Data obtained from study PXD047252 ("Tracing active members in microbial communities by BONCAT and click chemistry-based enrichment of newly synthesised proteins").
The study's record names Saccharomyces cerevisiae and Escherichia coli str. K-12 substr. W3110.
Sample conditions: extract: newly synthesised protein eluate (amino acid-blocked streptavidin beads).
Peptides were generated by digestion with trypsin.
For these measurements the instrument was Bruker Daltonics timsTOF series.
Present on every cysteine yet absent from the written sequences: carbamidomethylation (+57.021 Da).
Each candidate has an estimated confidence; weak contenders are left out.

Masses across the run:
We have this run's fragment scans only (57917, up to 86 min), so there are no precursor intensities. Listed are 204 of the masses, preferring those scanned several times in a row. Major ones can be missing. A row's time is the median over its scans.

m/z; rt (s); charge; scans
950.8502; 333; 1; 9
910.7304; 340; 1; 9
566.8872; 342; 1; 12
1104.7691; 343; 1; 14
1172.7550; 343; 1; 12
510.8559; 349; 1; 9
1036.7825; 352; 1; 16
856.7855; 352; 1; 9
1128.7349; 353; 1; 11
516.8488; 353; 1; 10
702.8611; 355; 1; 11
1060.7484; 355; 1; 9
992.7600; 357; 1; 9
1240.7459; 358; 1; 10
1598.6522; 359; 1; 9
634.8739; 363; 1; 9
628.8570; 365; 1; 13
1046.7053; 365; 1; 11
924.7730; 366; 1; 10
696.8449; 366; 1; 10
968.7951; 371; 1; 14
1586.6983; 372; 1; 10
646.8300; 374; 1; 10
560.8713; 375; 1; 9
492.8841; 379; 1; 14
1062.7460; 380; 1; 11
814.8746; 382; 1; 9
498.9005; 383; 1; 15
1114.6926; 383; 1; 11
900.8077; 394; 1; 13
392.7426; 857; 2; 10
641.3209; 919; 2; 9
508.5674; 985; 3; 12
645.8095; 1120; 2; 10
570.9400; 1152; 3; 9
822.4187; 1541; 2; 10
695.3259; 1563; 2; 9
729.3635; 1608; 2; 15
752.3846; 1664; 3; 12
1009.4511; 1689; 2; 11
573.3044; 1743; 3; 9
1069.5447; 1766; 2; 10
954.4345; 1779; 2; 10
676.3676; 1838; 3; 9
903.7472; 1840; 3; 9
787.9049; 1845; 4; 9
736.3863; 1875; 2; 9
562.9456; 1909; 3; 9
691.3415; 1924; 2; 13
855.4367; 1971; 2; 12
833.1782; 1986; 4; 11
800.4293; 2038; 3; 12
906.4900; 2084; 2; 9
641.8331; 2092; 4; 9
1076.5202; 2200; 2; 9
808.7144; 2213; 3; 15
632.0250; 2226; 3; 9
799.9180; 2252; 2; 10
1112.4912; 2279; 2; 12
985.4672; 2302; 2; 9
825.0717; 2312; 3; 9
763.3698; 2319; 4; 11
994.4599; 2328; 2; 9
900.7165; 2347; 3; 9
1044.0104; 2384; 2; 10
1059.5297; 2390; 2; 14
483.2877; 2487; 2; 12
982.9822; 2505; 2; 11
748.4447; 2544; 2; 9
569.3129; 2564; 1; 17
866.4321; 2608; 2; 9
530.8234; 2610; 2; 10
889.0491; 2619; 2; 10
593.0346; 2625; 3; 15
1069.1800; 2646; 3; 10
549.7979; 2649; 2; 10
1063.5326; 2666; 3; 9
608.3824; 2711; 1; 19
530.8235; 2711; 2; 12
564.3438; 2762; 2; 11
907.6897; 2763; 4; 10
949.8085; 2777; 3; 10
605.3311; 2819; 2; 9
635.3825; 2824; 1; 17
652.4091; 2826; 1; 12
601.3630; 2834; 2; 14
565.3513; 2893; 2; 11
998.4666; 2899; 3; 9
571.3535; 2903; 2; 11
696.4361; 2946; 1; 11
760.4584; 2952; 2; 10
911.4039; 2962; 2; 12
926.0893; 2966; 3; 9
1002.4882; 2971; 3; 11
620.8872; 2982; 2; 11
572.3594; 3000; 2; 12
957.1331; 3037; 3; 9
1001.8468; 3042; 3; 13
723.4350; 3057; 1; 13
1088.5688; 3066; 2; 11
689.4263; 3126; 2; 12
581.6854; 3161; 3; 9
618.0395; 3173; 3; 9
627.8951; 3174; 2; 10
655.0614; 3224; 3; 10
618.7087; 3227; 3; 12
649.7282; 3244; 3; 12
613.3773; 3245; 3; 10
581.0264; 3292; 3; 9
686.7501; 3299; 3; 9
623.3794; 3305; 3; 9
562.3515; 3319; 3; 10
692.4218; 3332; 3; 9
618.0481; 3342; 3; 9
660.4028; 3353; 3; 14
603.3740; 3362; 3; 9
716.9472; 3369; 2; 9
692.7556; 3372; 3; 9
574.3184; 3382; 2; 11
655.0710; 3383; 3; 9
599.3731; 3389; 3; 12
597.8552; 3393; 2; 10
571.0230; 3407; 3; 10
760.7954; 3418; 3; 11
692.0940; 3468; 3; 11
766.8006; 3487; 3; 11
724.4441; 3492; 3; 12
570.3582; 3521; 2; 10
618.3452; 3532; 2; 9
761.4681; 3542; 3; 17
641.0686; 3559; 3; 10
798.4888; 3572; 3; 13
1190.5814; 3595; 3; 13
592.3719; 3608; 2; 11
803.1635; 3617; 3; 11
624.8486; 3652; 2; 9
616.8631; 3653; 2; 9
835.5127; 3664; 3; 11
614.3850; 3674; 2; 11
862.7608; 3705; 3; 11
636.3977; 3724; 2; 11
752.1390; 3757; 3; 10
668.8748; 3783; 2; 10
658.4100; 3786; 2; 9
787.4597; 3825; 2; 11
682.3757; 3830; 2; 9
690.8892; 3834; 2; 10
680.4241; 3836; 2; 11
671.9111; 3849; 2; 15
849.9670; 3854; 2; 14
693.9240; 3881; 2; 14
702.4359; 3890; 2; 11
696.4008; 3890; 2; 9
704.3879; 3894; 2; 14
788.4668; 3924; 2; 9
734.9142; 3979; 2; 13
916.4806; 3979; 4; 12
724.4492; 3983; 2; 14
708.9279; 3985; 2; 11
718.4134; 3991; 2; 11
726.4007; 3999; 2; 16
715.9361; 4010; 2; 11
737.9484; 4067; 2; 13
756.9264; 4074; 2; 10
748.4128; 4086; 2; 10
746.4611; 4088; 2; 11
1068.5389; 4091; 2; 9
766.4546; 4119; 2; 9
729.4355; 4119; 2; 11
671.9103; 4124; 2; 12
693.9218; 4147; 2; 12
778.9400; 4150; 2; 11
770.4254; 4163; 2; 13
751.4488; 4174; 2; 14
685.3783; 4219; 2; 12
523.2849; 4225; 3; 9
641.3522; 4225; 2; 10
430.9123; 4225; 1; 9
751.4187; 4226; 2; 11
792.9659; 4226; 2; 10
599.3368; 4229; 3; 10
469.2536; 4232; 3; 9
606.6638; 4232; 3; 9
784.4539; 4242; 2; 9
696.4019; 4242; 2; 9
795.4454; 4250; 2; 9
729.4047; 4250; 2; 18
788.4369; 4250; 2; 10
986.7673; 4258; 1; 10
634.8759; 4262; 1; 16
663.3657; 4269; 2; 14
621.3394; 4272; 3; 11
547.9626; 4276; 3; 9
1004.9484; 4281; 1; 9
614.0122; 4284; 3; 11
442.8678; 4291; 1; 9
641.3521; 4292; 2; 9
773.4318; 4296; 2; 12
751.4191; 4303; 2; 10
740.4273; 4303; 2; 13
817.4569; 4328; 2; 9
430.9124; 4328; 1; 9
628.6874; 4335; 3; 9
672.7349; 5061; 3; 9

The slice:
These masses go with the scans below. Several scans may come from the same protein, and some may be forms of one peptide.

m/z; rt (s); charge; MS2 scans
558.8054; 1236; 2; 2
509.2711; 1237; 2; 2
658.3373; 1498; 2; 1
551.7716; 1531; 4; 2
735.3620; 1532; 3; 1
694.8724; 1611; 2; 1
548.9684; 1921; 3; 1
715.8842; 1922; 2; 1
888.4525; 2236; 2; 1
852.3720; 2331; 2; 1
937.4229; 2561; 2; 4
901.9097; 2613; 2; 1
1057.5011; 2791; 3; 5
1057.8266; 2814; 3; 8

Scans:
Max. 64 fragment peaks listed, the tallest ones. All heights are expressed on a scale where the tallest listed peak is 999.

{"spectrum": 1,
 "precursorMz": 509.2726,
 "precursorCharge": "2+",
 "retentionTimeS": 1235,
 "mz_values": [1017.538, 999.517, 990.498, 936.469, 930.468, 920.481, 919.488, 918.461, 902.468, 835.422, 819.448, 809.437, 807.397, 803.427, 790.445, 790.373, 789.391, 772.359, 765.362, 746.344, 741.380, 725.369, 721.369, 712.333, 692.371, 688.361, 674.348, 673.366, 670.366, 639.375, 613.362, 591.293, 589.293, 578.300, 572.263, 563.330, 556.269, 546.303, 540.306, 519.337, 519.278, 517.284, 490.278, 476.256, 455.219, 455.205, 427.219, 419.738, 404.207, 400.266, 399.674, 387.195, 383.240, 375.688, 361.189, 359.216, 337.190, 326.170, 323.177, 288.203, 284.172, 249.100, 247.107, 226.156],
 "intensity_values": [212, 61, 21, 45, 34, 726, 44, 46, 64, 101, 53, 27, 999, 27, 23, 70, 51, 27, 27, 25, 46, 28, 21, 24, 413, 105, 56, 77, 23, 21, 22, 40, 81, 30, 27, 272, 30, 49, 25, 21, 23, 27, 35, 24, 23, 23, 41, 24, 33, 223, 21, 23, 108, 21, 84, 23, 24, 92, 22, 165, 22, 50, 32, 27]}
Possible identities:
* PLDEYPKR, very strong
Marked peaks: 226.156 int. PK, 326.170 b3, 383.240 y3-17, 400.266 y3, 404.207 y6(2+), 546.303 y4-17, 563.330 y4, 692.371 y5, 789.391 y6-18, 790.373 y6-17, 807.397 y6, 902.468 y7-18, 920.481 y7, 1017.538 precursor

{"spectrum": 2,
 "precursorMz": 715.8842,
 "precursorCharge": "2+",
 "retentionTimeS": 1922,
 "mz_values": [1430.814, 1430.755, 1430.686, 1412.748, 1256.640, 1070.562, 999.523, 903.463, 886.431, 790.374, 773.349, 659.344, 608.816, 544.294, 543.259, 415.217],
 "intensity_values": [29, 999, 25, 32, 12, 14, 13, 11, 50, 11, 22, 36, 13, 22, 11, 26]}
Possible identities:
* LTEAILTENRDR, very strong
Marked peaks: 415.217 b4, 543.259 y4-17, 544.294 y9(2+), 608.816 y10(2+), 659.344 y11(2+), 773.349 y6-17, 790.374 y6, 886.431 y7-17, 903.463 y7, 999.523 y8-17, 1070.562 y9-17, 1256.640 b11, 1430.755 precursor

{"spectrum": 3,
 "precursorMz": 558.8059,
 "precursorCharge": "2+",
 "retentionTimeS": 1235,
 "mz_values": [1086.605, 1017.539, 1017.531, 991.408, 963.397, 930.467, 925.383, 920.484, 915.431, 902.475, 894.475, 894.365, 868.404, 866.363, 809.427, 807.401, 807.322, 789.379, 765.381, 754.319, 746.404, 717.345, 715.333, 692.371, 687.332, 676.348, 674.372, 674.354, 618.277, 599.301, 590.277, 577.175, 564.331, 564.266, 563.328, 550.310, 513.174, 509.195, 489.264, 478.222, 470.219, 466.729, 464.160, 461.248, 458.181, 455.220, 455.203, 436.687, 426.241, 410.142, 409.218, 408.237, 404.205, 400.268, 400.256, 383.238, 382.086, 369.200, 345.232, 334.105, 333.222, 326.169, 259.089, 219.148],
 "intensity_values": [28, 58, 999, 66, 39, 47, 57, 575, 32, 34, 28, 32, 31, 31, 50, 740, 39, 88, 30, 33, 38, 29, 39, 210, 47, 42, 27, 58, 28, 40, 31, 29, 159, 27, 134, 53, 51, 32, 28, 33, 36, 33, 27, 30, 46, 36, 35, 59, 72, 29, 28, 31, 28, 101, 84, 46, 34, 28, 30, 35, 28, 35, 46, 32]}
Against scan 1, this peptide measures about 99.07 Da heavier. Recurring here: that scan's y3, y4, y5, y6, y6(2+) and y7.
Possible identities:
* VPLDEYPKR, very strong
Marked peaks: 326.169 int. PLD, 383.238 y3-17, 400.268 y3, 404.205 y6(2+), 563.328 y4, 618.277 int. PLDEY, 692.371 y5, 715.333 int. PLDEYP, 717.345 b6, 807.401 y6, 902.475 y7-18, 920.484 y7, 1017.539 y8

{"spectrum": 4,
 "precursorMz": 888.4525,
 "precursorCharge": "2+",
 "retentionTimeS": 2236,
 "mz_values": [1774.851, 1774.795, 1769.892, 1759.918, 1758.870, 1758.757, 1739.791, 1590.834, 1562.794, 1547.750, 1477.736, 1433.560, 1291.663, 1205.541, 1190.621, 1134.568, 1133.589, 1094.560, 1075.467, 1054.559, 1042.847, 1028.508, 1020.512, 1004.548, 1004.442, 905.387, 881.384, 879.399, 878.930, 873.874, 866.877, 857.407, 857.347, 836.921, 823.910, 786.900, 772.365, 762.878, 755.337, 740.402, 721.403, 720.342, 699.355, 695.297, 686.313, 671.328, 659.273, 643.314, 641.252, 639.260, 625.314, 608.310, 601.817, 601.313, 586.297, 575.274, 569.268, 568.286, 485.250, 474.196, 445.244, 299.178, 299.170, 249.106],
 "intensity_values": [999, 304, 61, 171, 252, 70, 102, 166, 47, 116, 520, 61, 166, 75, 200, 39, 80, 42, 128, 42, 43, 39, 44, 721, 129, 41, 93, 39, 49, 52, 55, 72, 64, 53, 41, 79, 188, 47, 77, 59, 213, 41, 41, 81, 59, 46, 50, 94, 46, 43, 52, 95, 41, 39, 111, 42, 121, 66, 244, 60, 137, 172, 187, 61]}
Possible identities:
* NAIWTGEPSVIYGNVR, very strong
Marked peaks: 299.170 b3, 445.244 y4, 474.196 int. WTGE, 485.250 b4, 568.286 b5-18, 569.268 b5-17, 586.297 b5, 608.310 y5, 625.314 b6-18, 643.314 b6, 721.403 y6, 755.337 b7-17, 772.365 b7, 786.900 y14-18(2+), 1004.548 y9, 1133.589 y10, 1190.621 y11, 1291.663 y12, 1477.736 y13, 1590.834 y14

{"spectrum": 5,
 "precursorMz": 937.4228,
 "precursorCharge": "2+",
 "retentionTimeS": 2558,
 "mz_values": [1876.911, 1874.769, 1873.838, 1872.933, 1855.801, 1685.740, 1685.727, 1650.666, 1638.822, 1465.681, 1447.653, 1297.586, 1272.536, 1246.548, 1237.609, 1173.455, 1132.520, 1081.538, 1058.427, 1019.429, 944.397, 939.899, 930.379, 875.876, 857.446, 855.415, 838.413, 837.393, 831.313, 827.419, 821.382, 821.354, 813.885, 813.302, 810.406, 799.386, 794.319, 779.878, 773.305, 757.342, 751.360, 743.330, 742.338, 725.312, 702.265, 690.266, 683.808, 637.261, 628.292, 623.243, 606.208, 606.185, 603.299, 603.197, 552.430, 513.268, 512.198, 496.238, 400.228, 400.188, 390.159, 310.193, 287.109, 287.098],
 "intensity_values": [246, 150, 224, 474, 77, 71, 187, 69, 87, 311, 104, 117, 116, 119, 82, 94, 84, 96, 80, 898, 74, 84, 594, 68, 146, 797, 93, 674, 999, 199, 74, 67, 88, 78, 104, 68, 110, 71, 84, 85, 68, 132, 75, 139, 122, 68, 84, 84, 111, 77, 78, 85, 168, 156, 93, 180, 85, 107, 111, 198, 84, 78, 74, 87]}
Possible identities:
* NDGLIDNLPQGCCVEVA, very strong
Marked peaks: 287.098 b3, 400.188 b4, 496.238 b5-17, 513.268 b5, 628.292 b6, 725.312 b7-17, 742.338 b7, 794.319 y7, 855.415 b8, 1019.429 y9, 1132.520 y10, 1246.548 y11, 1297.586 b12, 1685.727 b15, 1873.838 precursor

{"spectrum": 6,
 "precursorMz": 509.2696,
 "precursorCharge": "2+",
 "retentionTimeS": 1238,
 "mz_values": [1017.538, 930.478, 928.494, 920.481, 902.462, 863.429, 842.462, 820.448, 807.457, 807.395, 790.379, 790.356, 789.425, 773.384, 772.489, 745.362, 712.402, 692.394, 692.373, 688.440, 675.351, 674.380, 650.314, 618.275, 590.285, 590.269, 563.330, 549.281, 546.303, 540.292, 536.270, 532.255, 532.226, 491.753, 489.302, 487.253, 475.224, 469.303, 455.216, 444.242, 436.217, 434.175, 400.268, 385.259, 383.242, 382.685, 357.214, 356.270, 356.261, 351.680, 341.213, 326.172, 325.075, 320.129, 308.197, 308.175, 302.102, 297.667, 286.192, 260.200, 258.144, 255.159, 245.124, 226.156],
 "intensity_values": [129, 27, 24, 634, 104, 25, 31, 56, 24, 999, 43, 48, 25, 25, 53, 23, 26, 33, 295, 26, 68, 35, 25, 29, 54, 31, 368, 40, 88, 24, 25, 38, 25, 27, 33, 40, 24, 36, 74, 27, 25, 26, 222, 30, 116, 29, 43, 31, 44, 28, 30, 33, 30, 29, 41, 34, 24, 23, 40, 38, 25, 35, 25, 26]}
Same precursor as scan 1 and at about the same time. The peaks in common include that scan's b3, y3, y4, y5, y6 and y7.
Possible identities:
* PLDEYPKR, very strong
Marked peaks: 226.156 int. PK, 286.192 y2-17, 326.172 b3, 383.242 y3-17, 400.268 y3, 455.216 b4, 546.303 y4-17, 563.330 y4, 590.285 a5, 618.275 b5, 675.351 y5-17, 692.373 y5, 790.379 y6-17, 807.395 y6, 902.462 y7-18, 920.481 y7, 1017.538 precursor

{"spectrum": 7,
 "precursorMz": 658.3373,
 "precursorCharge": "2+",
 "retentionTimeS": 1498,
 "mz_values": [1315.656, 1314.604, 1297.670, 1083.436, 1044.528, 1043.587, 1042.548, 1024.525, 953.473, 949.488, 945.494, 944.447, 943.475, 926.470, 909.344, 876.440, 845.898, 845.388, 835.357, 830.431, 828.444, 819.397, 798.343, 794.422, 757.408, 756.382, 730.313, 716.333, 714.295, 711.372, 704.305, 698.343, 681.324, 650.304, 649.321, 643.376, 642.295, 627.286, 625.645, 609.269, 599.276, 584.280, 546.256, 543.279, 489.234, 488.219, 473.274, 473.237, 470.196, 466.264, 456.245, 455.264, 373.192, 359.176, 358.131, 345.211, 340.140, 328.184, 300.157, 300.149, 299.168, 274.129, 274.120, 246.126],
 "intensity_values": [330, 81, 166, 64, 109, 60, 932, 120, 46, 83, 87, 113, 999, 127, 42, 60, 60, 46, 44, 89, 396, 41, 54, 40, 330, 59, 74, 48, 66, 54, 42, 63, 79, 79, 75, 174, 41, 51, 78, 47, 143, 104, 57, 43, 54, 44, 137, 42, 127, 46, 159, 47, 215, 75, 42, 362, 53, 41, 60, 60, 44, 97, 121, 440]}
Possible identities:
* CLVDANGIQPTK, very strong
Marked peaks: 246.126 a2, 274.120 b2, 299.168 int. GIQ, 328.184 y3-17, 345.211 y3, 358.131 int. DANG, 373.192 b3, 455.264 y4-18, 456.245 y4-17, 470.196 b4-18, 473.274 y4, 488.219 b4, 643.376 y6, 649.321 precursor-18(2+), 730.313 b7, 757.408 y7, 828.444 y8, 926.470 y9-17, 943.475 y9, 1024.525 y10-18, 1042.548 y10, 1315.656 precursor

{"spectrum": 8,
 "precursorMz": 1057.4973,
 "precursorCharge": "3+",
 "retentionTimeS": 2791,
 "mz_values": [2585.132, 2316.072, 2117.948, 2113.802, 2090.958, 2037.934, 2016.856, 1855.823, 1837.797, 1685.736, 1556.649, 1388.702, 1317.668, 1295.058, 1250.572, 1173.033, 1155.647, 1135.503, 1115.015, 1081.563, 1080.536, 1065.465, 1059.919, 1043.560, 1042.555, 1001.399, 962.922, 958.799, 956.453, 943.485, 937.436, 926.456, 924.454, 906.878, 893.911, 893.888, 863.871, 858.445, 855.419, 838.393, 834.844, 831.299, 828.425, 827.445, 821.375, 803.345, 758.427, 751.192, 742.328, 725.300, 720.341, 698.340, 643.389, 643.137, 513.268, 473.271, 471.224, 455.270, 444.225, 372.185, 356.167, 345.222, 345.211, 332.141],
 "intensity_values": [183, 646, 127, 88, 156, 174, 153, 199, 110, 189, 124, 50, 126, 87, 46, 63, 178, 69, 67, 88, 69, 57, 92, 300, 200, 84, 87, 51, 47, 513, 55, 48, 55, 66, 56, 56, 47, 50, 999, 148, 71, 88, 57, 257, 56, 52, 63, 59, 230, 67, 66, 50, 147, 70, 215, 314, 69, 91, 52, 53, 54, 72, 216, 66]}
Compared with scan 5, the neutral mass is about 1296.64 Da heavier. The peaks in common include that scan's b5, b7, b8 and b15. Shifted by that mass: scan 5's y7 to 2090.958 (y19 here), y9 to 2316.072 (y21 here).
Possible identities:
* NDGLIDNLPQGCCVEVACLVDANGIQPTK, strong
Marked peaks: 345.211 y3, 444.225 int. VACL, 455.270 y4-18, 473.271 y4, 513.268 b5, 643.389 y6, 725.300 b7-17, 742.328 b7, 838.393 b8-17, 855.419 b8, 926.456 y9-17, 943.485 y9, 1042.555 y10, 1080.536 b10, 1155.647 y11, 1685.736 b15, 1837.797 b17-18, 1855.823 b17, 2090.958 y19, 2316.072 y21, 2585.132 b24

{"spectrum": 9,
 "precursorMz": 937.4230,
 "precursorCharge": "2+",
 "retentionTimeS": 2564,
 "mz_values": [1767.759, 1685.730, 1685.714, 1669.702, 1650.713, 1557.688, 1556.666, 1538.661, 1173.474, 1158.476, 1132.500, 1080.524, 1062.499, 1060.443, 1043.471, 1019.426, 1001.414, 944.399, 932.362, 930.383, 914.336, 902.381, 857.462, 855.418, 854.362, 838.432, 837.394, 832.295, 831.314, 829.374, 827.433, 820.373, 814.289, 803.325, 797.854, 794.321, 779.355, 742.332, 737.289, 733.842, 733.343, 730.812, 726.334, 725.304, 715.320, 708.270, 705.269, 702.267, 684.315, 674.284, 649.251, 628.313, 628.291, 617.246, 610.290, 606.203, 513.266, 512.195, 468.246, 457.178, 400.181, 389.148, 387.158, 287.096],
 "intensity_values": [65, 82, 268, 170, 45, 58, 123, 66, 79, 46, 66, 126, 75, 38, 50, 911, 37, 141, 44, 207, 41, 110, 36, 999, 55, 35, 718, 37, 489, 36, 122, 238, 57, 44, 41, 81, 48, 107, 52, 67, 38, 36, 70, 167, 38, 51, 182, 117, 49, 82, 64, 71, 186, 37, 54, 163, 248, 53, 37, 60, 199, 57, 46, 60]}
The same precursor as scan 5 and at about the same time. The peaks in common include that scan's b5, b6, b7, b8, b15, y7, y9 and y10.
Possible identities:
* NDGLIDNLPQGCCVEVA, very strong
Marked peaks: 287.096 b3, 389.148 int. CVE, 400.181 b4, 513.266 b5, 610.290 b6-18, 628.291 b6, 702.267 int. PQGCCV, 725.304 b7-17, 737.289 y6, 742.332 b7, 794.321 y7, 837.394 b8-18, 855.418 b8, 1001.414 y9-18, 1019.426 y9, 1080.524 b10, 1132.500 y10, 1538.661 b14-18, 1556.666 b14, 1685.730 b15, 1767.759 b16-17

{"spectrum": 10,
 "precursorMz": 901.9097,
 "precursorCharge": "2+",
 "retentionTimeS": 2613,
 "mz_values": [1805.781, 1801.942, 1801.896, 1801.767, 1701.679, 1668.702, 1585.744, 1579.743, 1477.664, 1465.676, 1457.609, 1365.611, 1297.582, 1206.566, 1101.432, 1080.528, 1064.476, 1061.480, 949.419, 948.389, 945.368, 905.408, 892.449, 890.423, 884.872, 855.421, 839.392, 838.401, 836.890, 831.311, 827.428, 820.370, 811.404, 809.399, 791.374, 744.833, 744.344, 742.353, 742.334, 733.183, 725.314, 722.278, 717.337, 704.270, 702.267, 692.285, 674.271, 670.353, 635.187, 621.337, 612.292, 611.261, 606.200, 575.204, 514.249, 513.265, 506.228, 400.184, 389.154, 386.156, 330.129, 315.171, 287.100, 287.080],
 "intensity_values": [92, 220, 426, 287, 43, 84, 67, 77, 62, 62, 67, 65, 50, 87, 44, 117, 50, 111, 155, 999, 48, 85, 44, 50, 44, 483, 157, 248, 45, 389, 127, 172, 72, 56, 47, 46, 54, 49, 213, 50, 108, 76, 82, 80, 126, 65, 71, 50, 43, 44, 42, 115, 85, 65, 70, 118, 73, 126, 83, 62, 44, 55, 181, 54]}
Against scan 5, the neutral mass is about 71.03 Da lighter. Recurring here: that scan's b3, b4, b5, b7, b8 and b12. Shifted by that mass: that scan's y9 to 948.389 (y8 here), y10 to 1061.480 (y9 here).
Possible identities:
* NDGLIDNLPQGCCVEV, very strong
Marked peaks: 287.100 b3, 400.184 b4, 506.228 y4, 513.265 b5, 611.261 b6-17, 702.267 int. PQGCCV, 725.314 b7-17, 742.334 b7, 827.428 a8, 838.401 b8-17, 855.421 b8, 948.389 y8, 1061.480 y9, 1080.528 b10, 1297.582 b12, 1457.609 b13, 1668.702 b15-17

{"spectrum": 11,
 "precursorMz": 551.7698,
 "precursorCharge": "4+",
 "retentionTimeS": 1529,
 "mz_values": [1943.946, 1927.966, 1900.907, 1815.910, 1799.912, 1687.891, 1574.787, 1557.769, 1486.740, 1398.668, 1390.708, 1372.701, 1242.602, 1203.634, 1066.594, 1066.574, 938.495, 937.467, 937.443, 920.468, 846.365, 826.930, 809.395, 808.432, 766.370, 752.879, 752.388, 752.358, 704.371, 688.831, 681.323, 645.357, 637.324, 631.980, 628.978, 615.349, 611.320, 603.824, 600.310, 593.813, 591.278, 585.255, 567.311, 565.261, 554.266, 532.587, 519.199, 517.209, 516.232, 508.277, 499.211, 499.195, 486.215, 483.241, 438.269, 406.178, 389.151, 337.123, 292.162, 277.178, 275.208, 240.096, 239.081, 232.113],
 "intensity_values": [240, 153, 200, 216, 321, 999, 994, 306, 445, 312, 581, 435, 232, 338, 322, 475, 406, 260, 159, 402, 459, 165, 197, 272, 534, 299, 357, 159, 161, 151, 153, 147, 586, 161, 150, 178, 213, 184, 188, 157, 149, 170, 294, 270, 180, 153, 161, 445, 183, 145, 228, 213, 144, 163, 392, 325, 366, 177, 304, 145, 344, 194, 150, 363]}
Possible identities:
* CVEQLANWHKELEEYKK, strong
Marked peaks: 232.113 a2, 275.208 y2, 389.151 b3, 438.269 y3, 499.195 b4-18, 517.209 b4, 567.311 y4, 593.813 y9-17(2+), 752.388 y11(2+), 920.468 y7-18, 938.495 y7, 1066.574 y8, 1203.634 y9, 1372.701 y10-17, 1486.740 y11-17, 1557.769 y12-17, 1574.787 y12, 1687.891 y13, 1815.910 y14, 1927.966 y15-17

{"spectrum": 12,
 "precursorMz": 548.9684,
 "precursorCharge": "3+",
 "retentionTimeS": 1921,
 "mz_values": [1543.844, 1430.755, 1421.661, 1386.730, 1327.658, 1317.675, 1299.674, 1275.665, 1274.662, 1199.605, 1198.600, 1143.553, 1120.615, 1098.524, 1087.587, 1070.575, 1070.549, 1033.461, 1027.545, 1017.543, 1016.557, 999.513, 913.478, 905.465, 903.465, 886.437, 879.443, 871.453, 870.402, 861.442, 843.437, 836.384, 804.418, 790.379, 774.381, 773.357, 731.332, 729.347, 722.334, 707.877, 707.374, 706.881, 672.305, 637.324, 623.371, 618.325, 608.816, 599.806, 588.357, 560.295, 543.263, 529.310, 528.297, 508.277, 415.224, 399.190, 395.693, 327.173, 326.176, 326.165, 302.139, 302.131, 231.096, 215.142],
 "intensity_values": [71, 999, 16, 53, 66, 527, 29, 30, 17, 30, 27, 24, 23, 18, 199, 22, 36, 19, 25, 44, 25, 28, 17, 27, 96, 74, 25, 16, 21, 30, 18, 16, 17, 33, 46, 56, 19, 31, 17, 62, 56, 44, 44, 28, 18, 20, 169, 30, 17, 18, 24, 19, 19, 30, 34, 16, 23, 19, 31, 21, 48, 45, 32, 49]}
Compared with scan 2, the neutral mass is about 214.13 Da heavier. Recurring here: scan 2's y6, y7 and y10(2+).
Possible identities:
* TLLTEAILTENRDR, very strong
Marked peaks: 215.142 b2, 231.096 int. TE, 395.693 y6(2+), 543.263 y4-17, 560.295 y4, 599.806 y10-18(2+), 608.816 y10(2+), 672.305 y5-17, 706.881 y12-18(2+), 707.374 y12-17(2+), 707.877 y12-17(2+) 13C, 773.357 y6-17, 790.379 y6, 886.437 y7-17, 903.465 y7, 999.513 y8-17, 1016.557 y8, 1070.549 y9-17, 1087.587 y9, 1199.605 y10-17, 1299.674 y11-18, 1317.675 y11, 1430.755 y12, 1543.844 y13

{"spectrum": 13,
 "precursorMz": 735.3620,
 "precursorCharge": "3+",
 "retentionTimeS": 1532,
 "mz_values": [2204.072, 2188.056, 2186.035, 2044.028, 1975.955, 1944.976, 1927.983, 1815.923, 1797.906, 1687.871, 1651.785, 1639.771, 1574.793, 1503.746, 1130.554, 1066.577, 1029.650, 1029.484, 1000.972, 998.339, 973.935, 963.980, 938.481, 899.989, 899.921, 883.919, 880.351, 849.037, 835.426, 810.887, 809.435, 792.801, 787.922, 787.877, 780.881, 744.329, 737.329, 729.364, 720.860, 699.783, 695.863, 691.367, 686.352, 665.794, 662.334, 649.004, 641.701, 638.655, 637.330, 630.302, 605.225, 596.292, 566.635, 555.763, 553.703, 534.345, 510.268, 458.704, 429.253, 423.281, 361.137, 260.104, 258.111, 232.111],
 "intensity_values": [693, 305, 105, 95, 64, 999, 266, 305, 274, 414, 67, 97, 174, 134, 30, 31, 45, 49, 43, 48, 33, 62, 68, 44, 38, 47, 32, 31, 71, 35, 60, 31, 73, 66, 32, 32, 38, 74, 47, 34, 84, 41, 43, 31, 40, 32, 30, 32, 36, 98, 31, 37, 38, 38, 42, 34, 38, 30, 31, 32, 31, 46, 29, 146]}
Same neutral mass as scan 11, at another charge and at about the same time. Recurring here: scan 11's y7, y8, y12, y13 and y14.
Possible identities:
* CVEQLANWHKELEEYKK, very strong
Marked peaks: 232.111 a2, 260.104 b2, 686.352 y10-18(2+), 729.364 precursor-18(3+), 809.435 y6, 810.887 b13-17(2+), 835.426 y13-18(2+), 883.919 b14(2+), 938.481 y7, 963.980 y15-18(2+), 1029.484 b16(2+), 1066.577 y8, 1503.746 y11, 1574.793 y12, 1687.871 y13, 1797.906 y14-18, 1815.923 y14, 1927.983 y15-17, 1944.976 y15, 2044.028 y16, 2204.072 precursor

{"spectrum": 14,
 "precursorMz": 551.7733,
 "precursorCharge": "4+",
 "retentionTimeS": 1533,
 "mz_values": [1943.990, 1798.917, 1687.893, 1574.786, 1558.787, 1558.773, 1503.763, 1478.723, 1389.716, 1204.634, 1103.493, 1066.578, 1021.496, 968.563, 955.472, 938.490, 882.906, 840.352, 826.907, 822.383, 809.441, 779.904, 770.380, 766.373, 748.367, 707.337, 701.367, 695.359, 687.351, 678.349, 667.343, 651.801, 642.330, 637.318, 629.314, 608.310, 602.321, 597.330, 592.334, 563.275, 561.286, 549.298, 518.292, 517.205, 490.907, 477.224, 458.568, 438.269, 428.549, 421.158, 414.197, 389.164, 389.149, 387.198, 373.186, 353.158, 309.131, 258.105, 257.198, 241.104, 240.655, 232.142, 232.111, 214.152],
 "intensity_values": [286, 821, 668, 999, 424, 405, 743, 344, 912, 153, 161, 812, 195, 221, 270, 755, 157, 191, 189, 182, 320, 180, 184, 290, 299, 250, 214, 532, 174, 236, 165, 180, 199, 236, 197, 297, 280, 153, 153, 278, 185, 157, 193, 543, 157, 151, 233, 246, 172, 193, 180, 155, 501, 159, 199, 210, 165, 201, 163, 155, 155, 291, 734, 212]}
The same neutral mass as scan 13, at another charge and at about the same time. Shared peaks include that scan's y6, y7, y8, y11, y12 and y13.
Possible identities:
* CVEQLANWHKELEEYKK, very strong
Marked peaks: 232.111 a2, 257.198 y2-18, 389.149 b3, 438.269 y3, 517.205 b4, 549.298 y4-18, 602.321 y9(2+), 678.349 y5-18, 695.359 y10(2+), 809.441 y6, 938.490 y7, 1066.578 y8, 1389.716 y10, 1503.763 y11, 1574.786 y12, 1687.893 y13, 1798.917 y14-17

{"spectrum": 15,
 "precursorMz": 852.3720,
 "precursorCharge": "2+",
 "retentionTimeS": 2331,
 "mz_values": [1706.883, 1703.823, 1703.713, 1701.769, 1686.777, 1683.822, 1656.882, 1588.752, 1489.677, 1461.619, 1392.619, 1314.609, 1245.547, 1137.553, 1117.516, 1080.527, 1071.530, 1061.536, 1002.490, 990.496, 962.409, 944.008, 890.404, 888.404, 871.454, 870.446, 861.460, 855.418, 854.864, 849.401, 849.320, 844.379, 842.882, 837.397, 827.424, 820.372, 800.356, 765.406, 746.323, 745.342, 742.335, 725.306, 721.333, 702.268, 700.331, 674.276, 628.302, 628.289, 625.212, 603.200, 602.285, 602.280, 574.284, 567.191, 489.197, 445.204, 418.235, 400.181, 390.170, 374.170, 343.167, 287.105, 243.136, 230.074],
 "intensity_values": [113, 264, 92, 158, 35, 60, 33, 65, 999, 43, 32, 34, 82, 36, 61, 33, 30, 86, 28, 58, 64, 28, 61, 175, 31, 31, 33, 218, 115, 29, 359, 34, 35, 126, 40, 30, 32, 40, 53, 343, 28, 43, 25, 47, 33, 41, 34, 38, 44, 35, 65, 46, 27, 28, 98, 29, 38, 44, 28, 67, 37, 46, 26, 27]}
Against scan 10, the neutral mass is about 99.08 Da lighter. The peaks in common include scan 10's b4, b7, b8 and b10. Moved by the same mass: scan 10's y8 to 849.320 (y7 here), y9 to 962.409 (y8 here).
Possible identities:
* NDGLIDNLPQGCCVE, very strong
Marked peaks: 230.074 b2, 400.181 b4, 567.191 y4, 603.200 int. PQGCC, 628.289 b6, 702.268 int. PQGCCV, 725.306 b7-17, 742.335 b7, 827.424 a8, 837.397 b8-18, 849.320 y7, 855.418 b8, 962.409 y8, 1080.527 b10, 1137.553 b11

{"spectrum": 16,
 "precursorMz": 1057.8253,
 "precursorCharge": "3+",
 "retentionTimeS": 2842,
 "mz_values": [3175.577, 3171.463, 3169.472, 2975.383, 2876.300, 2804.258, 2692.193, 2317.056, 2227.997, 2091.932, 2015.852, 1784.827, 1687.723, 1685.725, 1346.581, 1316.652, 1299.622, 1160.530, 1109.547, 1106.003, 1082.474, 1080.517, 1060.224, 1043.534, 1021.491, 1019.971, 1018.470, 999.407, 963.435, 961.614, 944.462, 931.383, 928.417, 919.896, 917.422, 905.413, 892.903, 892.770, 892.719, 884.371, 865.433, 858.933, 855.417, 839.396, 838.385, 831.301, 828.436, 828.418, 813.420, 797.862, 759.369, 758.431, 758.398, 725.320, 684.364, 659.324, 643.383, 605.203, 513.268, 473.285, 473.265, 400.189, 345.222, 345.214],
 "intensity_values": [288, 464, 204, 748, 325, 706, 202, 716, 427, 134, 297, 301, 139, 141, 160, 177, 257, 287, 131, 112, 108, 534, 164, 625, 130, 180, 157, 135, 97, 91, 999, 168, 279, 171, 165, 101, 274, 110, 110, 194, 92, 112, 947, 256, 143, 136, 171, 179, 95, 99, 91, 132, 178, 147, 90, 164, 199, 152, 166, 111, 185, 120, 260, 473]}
Against scan 8, the neutral mass is about 0.98 Da heavier. The peaks in common include that scan's b5, b8, b10, b15, y3, y4 and y6. Shifted by that mass: scan 8's y9 to 944.462, y10 to 1043.534, y19 to 2091.932, y21 to 2317.056.
Possible identities:
* NDGLIDNLPQGCCVEVACLVDAN(+0.98)GIQPTK, very strong
Marked peaks: 345.214 y3, 400.189 b4, 473.265 y4, 513.268 b5, 643.383 y6, 725.320 b7-17, 758.398 y7, 838.385 b8-17, 855.417 b8, 944.462 y9, 1043.534 y10, 1080.517 b10, 1299.622 y12-17, 1316.652 y12, 1685.725 b15, 1784.827 b16, 2015.852 b18, 2091.932 y19, 2227.997 b20, 2317.056 y21, 3171.463 precursor

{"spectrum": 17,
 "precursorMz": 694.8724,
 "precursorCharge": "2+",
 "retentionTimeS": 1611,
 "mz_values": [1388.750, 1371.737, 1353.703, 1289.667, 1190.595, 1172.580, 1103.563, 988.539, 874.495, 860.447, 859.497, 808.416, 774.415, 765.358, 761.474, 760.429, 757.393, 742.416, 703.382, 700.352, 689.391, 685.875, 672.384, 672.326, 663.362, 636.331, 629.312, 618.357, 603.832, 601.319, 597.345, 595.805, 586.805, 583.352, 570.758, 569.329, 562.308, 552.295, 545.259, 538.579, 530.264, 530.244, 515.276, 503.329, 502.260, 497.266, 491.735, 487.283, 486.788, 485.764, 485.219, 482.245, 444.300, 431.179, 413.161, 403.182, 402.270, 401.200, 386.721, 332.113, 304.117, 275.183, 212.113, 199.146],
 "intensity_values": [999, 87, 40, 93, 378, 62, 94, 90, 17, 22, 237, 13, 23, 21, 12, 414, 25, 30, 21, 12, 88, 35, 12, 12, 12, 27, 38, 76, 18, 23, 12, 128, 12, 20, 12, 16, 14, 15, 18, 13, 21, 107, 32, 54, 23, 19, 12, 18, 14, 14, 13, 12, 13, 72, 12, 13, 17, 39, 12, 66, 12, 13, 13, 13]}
Possible identities:
* VVSDEVAADTVRK, very strong
Marked peaks: 199.146 b2, 401.200 b4, 431.179 int. VSDE, 485.764 y9-18(2+), 503.329 y4, 530.244 b5, 552.295 y10(2+), 586.805 y11-18(2+), 595.805 y11(2+), 601.319 y5-17, 618.357 y5, 629.312 b6, 636.331 y12-18(2+), 685.875 precursor-18(2+), 689.391 y6, 700.352 b7, 742.416 y7-18, 760.429 y7, 859.497 y8, 988.539 y9, 1103.563 y10, 1172.580 y11-18, 1190.595 y11, 1289.667 y12

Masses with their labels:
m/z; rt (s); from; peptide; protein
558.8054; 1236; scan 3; VPLDEYPKR; melA
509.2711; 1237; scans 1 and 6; PLDEYPKR; melA
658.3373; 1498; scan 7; CLVDANGIQPTK; melA
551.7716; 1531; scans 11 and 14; CVEQLANWHKELEEYKK; melA
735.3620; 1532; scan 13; CVEQLANWHKELEEYKK; melA
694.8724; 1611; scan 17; VVSDEVAADTVRK; manX
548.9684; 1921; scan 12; TLLTEAILTENRDR; melA
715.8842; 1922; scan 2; LTEAILTENRDR; melA
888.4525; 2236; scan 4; NAIWTGEPSVIYGNVR; melA
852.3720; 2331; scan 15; NDGLIDNLPQGCCVE; melA
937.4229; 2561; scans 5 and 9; NDGLIDNLPQGCCVEVA; melA
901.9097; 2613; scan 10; NDGLIDNLPQGCCVEV; melA
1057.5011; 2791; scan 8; NDGLIDNLPQGCCVEVACLVDANGIQPTK; melA
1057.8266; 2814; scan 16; NDGLIDNLPQGCCVEVACLVDAN(+0.98)GIQPTK; melA

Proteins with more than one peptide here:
- Scans 1, 2, 3, 4, 5, 6, 7, 8, 9, 10, 11, 12, 13, 14, 15 and 16: 11 peptides of Alpha-galactosidase (melA, P06720). These scans cover residues 290-315, 333-377 and 397-410 of its 451 residues.